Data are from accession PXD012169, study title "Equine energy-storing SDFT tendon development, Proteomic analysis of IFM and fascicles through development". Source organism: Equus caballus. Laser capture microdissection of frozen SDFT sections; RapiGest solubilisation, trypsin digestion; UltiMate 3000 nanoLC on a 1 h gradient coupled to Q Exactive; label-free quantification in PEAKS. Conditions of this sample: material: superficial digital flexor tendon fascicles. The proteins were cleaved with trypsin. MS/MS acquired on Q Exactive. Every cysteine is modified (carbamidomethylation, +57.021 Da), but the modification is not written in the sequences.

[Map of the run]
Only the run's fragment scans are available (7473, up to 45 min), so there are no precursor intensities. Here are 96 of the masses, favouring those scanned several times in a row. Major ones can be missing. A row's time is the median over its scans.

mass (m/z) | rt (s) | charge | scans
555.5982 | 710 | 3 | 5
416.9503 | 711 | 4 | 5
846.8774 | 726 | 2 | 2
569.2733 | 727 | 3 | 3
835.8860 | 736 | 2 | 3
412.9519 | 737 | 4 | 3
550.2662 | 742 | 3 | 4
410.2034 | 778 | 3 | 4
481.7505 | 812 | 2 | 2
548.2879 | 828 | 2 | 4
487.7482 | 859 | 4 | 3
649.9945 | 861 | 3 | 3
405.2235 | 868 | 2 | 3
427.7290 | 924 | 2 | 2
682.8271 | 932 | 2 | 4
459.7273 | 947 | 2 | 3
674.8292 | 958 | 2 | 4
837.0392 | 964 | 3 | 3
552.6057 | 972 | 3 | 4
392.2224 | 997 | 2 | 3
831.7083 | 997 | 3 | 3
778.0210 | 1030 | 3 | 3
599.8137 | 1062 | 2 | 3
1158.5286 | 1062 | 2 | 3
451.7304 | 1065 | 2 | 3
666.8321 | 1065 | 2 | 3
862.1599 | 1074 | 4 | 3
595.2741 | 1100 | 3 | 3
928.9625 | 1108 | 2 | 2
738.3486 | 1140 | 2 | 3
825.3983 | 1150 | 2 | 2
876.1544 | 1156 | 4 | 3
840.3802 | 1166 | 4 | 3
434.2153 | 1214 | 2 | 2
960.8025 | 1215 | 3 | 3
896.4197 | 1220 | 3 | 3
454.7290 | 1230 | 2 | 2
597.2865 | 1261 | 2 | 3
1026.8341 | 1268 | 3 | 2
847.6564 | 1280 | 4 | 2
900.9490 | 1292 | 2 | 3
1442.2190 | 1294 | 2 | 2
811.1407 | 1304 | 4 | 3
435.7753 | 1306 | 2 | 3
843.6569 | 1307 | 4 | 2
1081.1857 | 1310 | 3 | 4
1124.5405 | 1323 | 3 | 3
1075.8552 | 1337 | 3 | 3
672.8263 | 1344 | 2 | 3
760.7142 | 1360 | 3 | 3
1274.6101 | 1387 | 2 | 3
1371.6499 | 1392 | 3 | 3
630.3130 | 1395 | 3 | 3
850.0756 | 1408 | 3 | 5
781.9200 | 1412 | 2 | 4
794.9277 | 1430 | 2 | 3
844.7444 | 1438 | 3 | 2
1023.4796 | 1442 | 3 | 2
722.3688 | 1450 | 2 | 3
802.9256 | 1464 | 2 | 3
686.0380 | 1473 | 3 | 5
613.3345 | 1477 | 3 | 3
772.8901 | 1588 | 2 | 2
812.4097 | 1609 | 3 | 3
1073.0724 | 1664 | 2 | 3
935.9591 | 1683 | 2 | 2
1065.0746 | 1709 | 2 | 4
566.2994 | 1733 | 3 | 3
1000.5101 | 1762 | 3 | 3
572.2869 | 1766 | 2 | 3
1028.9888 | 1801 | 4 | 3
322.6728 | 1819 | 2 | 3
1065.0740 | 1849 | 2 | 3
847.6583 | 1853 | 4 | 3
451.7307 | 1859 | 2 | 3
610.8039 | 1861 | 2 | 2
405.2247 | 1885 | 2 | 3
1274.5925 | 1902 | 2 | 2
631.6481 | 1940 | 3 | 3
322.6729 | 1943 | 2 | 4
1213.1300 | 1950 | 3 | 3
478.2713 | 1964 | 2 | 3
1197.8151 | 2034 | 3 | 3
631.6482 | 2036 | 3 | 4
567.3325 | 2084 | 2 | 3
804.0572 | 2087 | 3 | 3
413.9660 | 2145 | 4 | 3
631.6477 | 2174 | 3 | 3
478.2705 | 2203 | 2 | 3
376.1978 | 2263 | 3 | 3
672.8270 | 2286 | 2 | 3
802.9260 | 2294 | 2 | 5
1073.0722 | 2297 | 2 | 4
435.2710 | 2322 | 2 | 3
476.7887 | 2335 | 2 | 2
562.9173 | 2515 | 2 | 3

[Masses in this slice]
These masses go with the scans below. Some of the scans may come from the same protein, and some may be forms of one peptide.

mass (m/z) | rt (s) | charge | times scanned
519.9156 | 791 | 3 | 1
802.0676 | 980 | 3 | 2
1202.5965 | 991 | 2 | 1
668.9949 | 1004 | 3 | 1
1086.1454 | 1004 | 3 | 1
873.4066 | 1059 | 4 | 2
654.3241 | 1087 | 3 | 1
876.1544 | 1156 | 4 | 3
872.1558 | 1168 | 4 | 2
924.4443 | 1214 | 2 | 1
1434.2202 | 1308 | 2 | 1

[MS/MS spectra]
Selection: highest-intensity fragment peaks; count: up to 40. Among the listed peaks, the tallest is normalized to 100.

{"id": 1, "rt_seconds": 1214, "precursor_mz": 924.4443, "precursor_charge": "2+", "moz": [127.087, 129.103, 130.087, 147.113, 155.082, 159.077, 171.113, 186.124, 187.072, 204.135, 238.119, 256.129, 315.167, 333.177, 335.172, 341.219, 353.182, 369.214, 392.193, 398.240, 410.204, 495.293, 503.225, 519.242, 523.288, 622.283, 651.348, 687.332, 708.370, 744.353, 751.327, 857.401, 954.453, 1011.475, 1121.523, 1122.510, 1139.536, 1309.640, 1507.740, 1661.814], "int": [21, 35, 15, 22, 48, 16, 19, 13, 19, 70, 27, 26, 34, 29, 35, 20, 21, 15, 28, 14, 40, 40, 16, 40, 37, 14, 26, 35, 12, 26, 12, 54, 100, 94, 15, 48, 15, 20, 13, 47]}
What it could be: {"GEPGPTGIQGPP[+15.9949]GPAGEEGK": "90%"}
Source protein: Collagen type I alpha 1 chain (COL1A1, A0A9L0RB71)
Peak annotations:
127.087,PG-28 internal
129.103,y1-18
130.087,y1-17
147.113,y1
155.082,PG internal
159.077,a2
171.113,GI internal
186.124,y2-18
187.072,b2
204.135,y2
256.129,a3
315.167,y3-18
333.177,y3
353.182,PGPT internal
369.214,PTGI internal
410.204,PGPTG internal
519.242,y5
523.288,PGPTGI internal
687.332,y7
744.353,y8
857.401,y9
954.453,y10
1011.475,y11
1121.523,y12-18
1122.510,y12-17
1139.536,y12
1309.640,y14
1507.740,y16
1661.814,y18

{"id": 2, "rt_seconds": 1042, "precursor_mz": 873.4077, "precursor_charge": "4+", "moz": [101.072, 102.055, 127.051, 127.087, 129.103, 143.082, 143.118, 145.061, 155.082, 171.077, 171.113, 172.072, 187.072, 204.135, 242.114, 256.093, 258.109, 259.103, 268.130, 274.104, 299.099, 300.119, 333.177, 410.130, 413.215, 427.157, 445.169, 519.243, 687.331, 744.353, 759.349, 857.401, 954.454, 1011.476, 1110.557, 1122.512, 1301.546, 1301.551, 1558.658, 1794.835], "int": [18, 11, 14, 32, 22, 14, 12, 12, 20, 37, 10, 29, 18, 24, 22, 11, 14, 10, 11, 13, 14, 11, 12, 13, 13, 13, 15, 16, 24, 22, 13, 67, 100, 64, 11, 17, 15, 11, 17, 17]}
What it could be: unidentified

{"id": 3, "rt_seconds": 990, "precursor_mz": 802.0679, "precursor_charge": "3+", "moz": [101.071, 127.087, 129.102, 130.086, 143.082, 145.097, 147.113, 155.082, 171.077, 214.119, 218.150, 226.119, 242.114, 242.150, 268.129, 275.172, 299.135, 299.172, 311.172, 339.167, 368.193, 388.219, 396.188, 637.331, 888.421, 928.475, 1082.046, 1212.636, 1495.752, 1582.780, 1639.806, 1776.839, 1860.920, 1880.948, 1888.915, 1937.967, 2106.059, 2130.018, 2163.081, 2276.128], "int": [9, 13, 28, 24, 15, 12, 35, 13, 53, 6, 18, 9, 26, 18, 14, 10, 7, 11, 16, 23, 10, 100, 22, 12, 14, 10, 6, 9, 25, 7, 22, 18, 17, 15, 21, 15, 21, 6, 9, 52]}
What it could be: {"GAP[+15.9949]GPAGP[+15.9949]KGSPGEAGRP[+15.9949]GEAGLP[+15.9949]GAK": "60%", "GAP[+15.9949]GP[+15.9949]AGPKGSPGEAGRP[+15.9949]GEAGLP[+15.9949]GAK": "10%"}
Same sequence; the site is what is uncertain.
Source protein: Collagen type I alpha 1 chain (COL1A1, A0A9L0RB71), if the peptide is right
Peak annotations (top candidate):
101.071,a2
127.087,GP-28 internal
129.102,y1-18
130.086,y1-17
143.082,P[+15.9949]G-28 internal
147.113,y1
155.082,GP internal
171.077,P[+15.9949]G internal
214.119,a3
218.150,y2
226.119,GPA internal
242.114,b3
242.150,P[+15.9949]K internal
268.129,P[+15.9949]GP internal
275.172,y3
299.135,b4
299.172,GP[+15.9949]K internal
339.167,AP[+15.9949]GP internal
368.193,a5
388.219,y4
396.188,b5
888.421,b20^2+
928.475,y10
1082.046,y24^2+
1212.636,y13
1495.752,y16
1582.780,y17
1639.806,y18
1880.948,y20
1937.967,y21
2106.059,y23
2130.018,b24
2163.081,y24
2276.128,y25

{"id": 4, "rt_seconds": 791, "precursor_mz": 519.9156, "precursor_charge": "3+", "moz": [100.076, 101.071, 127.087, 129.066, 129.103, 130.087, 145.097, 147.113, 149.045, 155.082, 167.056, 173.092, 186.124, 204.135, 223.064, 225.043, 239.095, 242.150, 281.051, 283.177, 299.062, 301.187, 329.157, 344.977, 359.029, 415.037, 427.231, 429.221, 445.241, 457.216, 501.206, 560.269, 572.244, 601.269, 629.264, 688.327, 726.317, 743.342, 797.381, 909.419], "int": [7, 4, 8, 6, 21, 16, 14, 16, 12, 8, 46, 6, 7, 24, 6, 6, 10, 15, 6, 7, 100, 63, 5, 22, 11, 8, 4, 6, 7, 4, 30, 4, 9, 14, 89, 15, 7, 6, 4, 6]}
What it could be: {"GDRGDAGP[+15.9949]KGADGSPGK": "50%"}
Source protein: Collagen type I alpha 1 chain (COL1A1, A0A9L0RB71), if the peptide is right
Peak annotations:
101.071,AG-28 internal
127.087,PG-28 internal
129.066,AG internal
129.103,y1-18
130.087,y1-17
147.113,y1
155.082,PG internal
186.124,y2-18
204.135,y2
242.150,P[+15.9949]K internal
283.177,y3-18
301.187,y3
329.157,b3
427.231,y5-18
445.241,y5
501.206,b5
560.269,y6
572.244,b6
601.269,a7
629.264,b7
688.327,y8
909.419,b10-18

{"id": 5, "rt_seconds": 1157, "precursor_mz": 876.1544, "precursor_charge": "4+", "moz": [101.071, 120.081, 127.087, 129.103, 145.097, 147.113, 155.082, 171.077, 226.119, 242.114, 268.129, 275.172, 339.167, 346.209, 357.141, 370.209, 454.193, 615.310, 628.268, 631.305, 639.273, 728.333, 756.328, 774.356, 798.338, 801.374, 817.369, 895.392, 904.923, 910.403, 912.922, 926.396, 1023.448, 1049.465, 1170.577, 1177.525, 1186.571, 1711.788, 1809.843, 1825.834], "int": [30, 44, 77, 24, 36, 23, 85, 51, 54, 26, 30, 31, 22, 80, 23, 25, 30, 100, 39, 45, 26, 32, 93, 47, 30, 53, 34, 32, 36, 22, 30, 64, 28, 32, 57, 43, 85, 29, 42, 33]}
What it could be: unassigned

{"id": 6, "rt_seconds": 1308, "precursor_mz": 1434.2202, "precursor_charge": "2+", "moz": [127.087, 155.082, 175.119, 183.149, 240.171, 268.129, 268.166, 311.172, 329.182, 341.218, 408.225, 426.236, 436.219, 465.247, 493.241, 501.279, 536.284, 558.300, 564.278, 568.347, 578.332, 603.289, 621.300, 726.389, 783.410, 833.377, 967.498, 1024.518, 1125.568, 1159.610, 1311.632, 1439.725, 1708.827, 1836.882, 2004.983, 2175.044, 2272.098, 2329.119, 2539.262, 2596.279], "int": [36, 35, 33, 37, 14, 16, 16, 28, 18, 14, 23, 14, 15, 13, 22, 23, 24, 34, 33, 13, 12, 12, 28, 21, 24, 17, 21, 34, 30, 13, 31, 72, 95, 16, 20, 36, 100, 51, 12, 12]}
What it could be: {"GLTGPIGPP[+15.9949]GPAGAPGDKGETGPSGPAGPTGAR": "70%"}
Source protein: Collagen type I alpha 1 chain (COL1A1, A0A9L0RB71), if the peptide is right
Peak annotations:
127.087,GP-28 internal
155.082,GP internal
175.119,y1
268.129,GPP[+15.9949] internal
268.166,GPI internal
311.172,b4-18
329.182,b4
408.225,b5-18
426.236,b5
436.219,PP[+15.9949]GPA internal
493.241,PP[+15.9949]GPAG internal
501.279,y5
558.300,y6
578.332,b7-18
726.389,y8
783.410,y9
967.498,y11
1024.518,y12
1125.568,y13
1159.610,b14
1311.632,y15
1439.725,y16
1708.827,y19
1836.882,y21
2004.983,y23
2175.044,y25
2272.098,y26
2329.119,y27
2539.262,y29
2596.279,y30

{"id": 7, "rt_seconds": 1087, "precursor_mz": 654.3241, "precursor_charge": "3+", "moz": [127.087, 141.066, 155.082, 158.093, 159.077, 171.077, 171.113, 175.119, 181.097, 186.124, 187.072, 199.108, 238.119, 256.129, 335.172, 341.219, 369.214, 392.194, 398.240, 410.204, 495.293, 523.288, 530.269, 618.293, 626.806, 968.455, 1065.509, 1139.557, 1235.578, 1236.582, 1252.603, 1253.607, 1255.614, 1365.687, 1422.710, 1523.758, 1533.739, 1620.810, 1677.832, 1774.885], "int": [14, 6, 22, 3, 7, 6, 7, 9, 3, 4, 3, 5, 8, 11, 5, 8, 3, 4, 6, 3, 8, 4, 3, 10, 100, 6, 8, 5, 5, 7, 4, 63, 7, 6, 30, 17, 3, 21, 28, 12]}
What it could be: {"GEPGPTGLP[+15.9949]GPP[+15.9949]GERGGP[+15.9949]GAR": "75%"}
Source protein: Collagen type I alpha 1 chain (COL1A1, A0A9L0RB71), if the peptide is right
Peak annotations:
127.087,PG-28 internal
155.082,PG internal
158.093,y1-17
159.077,a2
171.077,P[+15.9949]G internal
171.113,GL internal
175.119,y1
181.097,PT-18 internal
187.072,b2
199.108,PT internal
256.129,a3
335.172,y7-17^2+
369.214,PTGL internal
410.204,PGPTG internal
523.288,PGPTGL internal
530.269,y6
618.293,y13-17^2+
626.806,y13^2+
968.455,y10-17
1065.509,y11-17
1139.557,y12
1235.578,y13-17
1236.582,y13-17 M+1
1252.603,y13
1365.687,y14
1422.710,y15
1523.758,y16
1620.810,y17
1677.832,y18
1774.885,y19

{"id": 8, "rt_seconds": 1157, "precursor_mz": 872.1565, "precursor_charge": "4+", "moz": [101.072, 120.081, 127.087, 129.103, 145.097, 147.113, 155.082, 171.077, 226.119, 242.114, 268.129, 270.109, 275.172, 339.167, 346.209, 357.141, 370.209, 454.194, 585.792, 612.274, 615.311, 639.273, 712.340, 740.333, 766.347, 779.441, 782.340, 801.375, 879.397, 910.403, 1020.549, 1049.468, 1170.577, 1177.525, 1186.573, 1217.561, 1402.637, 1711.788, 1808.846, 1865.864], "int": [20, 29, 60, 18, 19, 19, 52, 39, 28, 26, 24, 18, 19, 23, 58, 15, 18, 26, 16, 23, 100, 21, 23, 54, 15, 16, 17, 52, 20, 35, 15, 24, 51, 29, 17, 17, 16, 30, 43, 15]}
What it could be: {"GAPGDRGEP[+15.9949]GPP[+15.9949]GPAGFAGPP[+15.9949]GADGQP[+15.9949]GAKGEPGDAGAK": "35%"}
Source protein: Collagen type I alpha 1 chain (COL1A1, A0A9L0RB71), if the peptide is right
Peak annotations:
101.072,a2
120.081,immonium F
127.087,PG-28 internal
129.103,y1-18
147.113,y1
155.082,PG internal
171.077,P[+15.9949]G internal
226.119,b3
242.114,QP[+15.9949] internal
268.129,P[+15.9949]GP internal
270.109,PGD internal
275.172,y3
339.167,P[+15.9949]GPA internal
346.209,y4
357.141,GEP[+15.9949]G internal
370.209,P[+15.9949]GAK internal
454.194,PP[+15.9949]GAD internal
585.792,y13^2+
612.274,PGDRGE internal
615.311,y7
712.340,a8
740.333,b8
766.347,b17-18^2+
801.375,y9
879.397,b20-17^2+
910.403,b10
1170.577,y13
1177.525,b13
1402.637,b16
1711.788,y19
1808.846,y20
1865.864,y21

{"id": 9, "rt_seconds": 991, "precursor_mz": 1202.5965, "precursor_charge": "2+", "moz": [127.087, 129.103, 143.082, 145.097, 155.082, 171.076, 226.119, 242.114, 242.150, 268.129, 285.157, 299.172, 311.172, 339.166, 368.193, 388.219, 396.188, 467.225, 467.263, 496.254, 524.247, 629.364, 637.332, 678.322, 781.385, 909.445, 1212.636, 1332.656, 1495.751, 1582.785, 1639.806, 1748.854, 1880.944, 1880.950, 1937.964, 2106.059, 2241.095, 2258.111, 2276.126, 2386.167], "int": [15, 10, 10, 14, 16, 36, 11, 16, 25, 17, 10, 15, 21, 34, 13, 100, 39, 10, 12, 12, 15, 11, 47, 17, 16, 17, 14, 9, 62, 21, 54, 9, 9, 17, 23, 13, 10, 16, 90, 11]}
What it could be: {"GAP[+15.9949]GPAGP[+15.9949]KGSPGEAGRP[+15.9949]GEAGLP[+15.9949]GAK": "70%"}
Source protein: Collagen type I alpha 1 chain (COL1A1, A0A9L0RB71), if the peptide is right
Peak annotations:
127.087,GP-28 internal
129.103,y1-18
143.082,P[+15.9949]G-28 internal
155.082,GP internal
171.076,P[+15.9949]G internal
226.119,GPA internal
242.114,b3
242.150,P[+15.9949]K internal
268.129,P[+15.9949]GP internal
299.172,GP[+15.9949]K internal
339.166,AP[+15.9949]GP internal
368.193,a5
388.219,y4
396.188,b5
467.225,b6
467.263,PAGP[+15.9949]K internal
496.254,a7
524.247,b7
629.364,y7
909.445,b11
1212.636,y13
1495.751,y16
1582.785,y17
1639.806,y18
1880.944,y20
1937.964,y21
2106.059,y23
2276.126,y25

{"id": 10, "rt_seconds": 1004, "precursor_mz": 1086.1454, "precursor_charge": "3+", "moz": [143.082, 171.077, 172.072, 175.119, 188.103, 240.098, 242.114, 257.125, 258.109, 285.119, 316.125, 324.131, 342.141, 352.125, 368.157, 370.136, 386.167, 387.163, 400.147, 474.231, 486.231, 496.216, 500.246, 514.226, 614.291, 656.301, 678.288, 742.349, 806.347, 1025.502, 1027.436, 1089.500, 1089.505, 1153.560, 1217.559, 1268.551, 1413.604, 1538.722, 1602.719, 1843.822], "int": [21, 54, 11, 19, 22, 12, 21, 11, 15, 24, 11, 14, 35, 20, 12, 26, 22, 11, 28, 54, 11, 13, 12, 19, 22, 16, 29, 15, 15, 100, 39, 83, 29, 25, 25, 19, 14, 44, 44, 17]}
What it could be: {"GSNGAP[+15.9949]GNDGAKGDAGAP[+15.9949]GAP[+15.9949]GSQGAP[+15.9949]GLQGM[+15.9949]P[+15.9949]GER": "30%"}
Source protein: Collagen type I alpha 1 chain (COL1A1, A0A9L0RB71), if the peptide is right
Peak annotations:
175.119,y1
240.098,P[+15.9949]GS-18 internal
242.114,GAP[+15.9949] internal
257.125,QGA internal
258.109,P[+15.9949]GS internal
285.119,P[+15.9949]GN internal
316.125,b4
370.136,b5-17
386.167,P[+15.9949]GSQ internal
387.163,b5
400.147,P[+15.9949]GND internal
474.231,y4
514.226,P[+15.9949]GSQGA internal
614.291,y6-64
678.288,y6
742.349,y7-64
806.347,y7
1025.502,y10-64
1089.500,y10
1153.560,y12-64
1217.559,y12
1413.604,b17
1538.722,y16-64
1602.719,y16
1843.822,y19

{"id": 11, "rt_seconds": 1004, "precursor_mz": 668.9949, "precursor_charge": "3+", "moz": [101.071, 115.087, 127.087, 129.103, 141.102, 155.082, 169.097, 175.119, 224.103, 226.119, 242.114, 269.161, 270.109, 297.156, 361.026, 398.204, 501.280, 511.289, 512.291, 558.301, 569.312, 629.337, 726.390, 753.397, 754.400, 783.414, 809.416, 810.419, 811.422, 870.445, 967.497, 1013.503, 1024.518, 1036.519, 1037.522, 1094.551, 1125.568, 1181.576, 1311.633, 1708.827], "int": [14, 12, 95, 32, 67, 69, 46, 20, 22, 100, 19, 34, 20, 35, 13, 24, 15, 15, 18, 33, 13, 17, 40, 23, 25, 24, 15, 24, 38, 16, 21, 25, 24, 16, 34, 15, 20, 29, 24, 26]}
What it could be: {"PAGAPGDKGETGPSGPAGPTGAR": "99%"}
Source protein: Collagen type I alpha 1 chain (COL1A1, A0A9L0RB71)
Peak annotations:
127.087,PG-28 internal
141.102,a2
155.082,PG internal
169.097,b2
175.119,y1
224.103,GPS-18 internal
226.119,b3
242.114,GPS internal
269.161,a4
270.109,PGD internal
297.156,b4
398.204,PGDK internal
501.280,y5
558.301,y6
629.337,y7
726.390,y8
783.414,y9
870.445,y10
967.497,y11
1024.518,y12
1125.568,y13
1311.633,y15
1708.827,y19

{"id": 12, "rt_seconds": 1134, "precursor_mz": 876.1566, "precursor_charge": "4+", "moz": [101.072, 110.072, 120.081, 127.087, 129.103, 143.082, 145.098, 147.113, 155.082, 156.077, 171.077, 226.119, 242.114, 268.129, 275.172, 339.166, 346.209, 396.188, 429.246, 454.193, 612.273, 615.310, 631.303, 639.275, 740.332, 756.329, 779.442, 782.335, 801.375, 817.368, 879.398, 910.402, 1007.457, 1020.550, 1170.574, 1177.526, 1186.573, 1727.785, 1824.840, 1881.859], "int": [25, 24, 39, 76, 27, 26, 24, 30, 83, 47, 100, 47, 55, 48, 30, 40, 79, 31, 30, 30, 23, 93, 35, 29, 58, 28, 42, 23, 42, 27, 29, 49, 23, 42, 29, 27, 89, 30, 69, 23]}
What it could be: {"GAPGDRGEP[+15.9949]GPP[+15.9949]GPAGFAGPP[+15.9949]GADGQP[+15.9949]GAKGEP[+15.9949]GDAGAK": "25%", "GAP[+15.9949]GDRGEPGPP[+15.9949]GPAGFAGPP[+15.9949]GADGQP[+15.9949]GAKGEP[+15.9949]GDAGAK": "10%"}
Same sequence; the site is what is uncertain.
Source protein: Collagen type I alpha 1 chain (COL1A1, A0A9L0RB71), if the peptide is right
Peak annotations (top candidate):
101.072,a2
120.081,immonium F
127.087,PG-28 internal
129.103,y1-18
143.082,P[+15.9949]G-28 internal
147.113,y1
155.082,PG internal
171.077,P[+15.9949]G internal
226.119,b3
242.114,QP[+15.9949] internal
268.129,P[+15.9949]GP internal
275.172,y3
339.166,P[+15.9949]GPA internal
346.209,y4
396.188,P[+15.9949]GPAG internal
454.193,PP[+15.9949]GAD internal
612.273,PGDRGE internal
631.303,y7
740.332,b8
817.368,y9
879.398,b20-17^2+
910.402,b10
1007.457,b11
1177.526,b13
1186.573,y13
1727.785,y19
1824.840,y20
1881.859,y21

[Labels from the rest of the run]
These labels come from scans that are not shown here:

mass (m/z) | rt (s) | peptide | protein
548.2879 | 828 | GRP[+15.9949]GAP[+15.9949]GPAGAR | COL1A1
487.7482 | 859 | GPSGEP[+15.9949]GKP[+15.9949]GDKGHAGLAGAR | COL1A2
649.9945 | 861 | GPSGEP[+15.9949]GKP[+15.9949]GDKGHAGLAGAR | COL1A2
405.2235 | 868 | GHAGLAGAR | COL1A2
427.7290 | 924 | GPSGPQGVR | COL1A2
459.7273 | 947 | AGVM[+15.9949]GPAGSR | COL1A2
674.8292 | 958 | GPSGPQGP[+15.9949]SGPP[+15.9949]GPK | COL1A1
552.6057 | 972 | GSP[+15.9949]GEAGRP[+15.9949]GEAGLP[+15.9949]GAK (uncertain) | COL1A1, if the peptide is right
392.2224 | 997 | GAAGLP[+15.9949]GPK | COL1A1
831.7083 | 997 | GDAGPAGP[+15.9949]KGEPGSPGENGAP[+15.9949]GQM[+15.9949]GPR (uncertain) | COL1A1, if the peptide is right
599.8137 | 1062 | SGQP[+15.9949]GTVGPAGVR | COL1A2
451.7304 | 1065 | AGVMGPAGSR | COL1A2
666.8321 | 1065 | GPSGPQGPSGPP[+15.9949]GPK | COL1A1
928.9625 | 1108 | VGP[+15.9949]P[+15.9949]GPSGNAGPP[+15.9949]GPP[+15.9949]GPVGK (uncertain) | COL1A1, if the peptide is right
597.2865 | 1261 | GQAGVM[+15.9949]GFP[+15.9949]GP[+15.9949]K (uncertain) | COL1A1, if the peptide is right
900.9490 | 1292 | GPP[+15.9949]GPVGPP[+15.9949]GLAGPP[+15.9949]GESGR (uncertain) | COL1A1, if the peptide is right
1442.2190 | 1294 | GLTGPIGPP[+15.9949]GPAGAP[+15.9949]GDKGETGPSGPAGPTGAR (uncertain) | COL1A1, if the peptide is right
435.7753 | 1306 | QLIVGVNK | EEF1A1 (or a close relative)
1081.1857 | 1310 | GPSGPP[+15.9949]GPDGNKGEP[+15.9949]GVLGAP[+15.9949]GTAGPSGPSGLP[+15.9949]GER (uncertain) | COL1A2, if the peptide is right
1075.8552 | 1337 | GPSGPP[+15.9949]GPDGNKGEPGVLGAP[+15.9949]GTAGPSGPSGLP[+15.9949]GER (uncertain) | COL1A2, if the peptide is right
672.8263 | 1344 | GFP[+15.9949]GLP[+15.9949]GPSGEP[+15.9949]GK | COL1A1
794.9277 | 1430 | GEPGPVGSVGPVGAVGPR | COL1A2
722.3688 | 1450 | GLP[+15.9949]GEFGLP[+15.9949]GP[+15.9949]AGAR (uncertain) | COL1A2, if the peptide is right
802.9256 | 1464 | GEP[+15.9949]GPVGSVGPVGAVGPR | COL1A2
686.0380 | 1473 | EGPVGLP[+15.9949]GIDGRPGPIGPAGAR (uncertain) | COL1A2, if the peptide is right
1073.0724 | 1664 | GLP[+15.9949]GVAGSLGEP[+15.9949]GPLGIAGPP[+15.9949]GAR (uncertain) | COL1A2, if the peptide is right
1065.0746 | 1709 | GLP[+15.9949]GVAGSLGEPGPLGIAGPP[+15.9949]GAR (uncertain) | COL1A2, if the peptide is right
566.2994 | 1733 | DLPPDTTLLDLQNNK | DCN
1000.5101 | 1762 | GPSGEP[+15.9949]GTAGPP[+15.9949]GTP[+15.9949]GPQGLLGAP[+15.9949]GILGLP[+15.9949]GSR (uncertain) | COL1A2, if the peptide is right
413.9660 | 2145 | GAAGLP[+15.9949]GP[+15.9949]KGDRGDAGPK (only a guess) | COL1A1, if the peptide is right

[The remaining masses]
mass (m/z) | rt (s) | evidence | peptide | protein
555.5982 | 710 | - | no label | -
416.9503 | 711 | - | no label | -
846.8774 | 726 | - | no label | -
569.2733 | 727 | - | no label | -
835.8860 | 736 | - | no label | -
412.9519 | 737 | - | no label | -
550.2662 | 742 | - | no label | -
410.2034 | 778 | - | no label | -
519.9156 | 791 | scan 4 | GDRGDAGP[+15.9949]KGADGSPGK (uncertain) | COL1A1, if the peptide is right
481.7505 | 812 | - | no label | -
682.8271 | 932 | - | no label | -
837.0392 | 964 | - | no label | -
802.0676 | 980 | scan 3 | GAP[+15.9949]GPAGP[+15.9949]KGSPGEAGRP[+15.9949]GEAGLP[+15.9949]GAK (uncertain) | COL1A1, if the peptide is right
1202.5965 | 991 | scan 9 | GAP[+15.9949]GPAGP[+15.9949]KGSPGEAGRP[+15.9949]GEAGLP[+15.9949]GAK (uncertain) | COL1A1, if the peptide is right
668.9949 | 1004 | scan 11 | PAGAPGDKGETGPSGPAGPTGAR | COL1A1
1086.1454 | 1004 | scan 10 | GSNGAP[+15.9949]GNDGAKGDAGAP[+15.9949]GAP[+15.9949]GSQGAP[+15.9949]GLQGM[+15.9949]P[+15.9949]GER (only a guess) | COL1A1, if the peptide is right
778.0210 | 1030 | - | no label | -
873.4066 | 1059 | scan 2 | no label | -
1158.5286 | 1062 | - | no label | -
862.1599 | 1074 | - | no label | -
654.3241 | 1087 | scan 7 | GEPGPTGLP[+15.9949]GPP[+15.9949]GERGGP[+15.9949]GAR (uncertain) | COL1A1, if the peptide is right
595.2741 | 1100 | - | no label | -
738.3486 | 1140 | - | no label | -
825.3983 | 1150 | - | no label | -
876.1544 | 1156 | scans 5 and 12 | GAPGDRGEP[+15.9949]GPP[+15.9949]GPAGFAGPP[+15.9949]GADGQP[+15.9949]GAKGEP[+15.9949]GDAGAK (only a guess) | COL1A1, if the peptide is right
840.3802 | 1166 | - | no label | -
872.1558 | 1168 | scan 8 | GAPGDRGEP[+15.9949]GPP[+15.9949]GPAGFAGPP[+15.9949]GADGQP[+15.9949]GAKGEPGDAGAK (only a guess) | COL1A1, if the peptide is right
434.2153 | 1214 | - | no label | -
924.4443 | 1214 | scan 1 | GEPGPTGIQGPP[+15.9949]GPAGEEGK | COL1A1
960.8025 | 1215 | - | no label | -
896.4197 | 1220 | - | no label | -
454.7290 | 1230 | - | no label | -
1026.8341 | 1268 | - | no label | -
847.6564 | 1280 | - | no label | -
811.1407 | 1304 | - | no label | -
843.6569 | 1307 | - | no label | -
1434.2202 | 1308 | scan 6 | GLTGPIGPP[+15.9949]GPAGAPGDKGETGPSGPAGPTGAR (uncertain) | COL1A1, if the peptide is right
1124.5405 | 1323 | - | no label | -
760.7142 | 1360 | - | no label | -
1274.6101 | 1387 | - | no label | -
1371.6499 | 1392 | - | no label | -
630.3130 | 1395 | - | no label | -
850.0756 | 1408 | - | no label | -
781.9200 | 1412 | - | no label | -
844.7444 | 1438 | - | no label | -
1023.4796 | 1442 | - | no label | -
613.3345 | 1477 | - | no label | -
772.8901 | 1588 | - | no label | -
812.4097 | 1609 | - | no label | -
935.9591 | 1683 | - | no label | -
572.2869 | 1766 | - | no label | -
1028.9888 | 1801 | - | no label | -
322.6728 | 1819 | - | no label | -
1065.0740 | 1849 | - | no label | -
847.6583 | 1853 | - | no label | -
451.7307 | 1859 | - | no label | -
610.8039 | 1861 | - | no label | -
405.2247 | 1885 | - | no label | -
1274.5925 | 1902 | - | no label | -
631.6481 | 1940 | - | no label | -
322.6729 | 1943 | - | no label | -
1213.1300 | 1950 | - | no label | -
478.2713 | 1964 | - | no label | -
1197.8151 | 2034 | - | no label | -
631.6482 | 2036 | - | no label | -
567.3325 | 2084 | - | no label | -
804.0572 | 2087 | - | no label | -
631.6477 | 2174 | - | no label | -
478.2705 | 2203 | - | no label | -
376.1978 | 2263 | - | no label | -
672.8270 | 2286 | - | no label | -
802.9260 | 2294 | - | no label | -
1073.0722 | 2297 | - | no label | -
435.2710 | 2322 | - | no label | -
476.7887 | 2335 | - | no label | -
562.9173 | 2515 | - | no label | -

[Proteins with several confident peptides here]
- Scans 1 and 11: 2 peptides of Collagen type I alpha 1 chain (COL1A1, A0A9L0RB71). These scans cover residues 440-459 and 765-787 of its 1455 residues. Scans 3, 4, 6, 7, 8, 9, 10 and 12 may belong here too.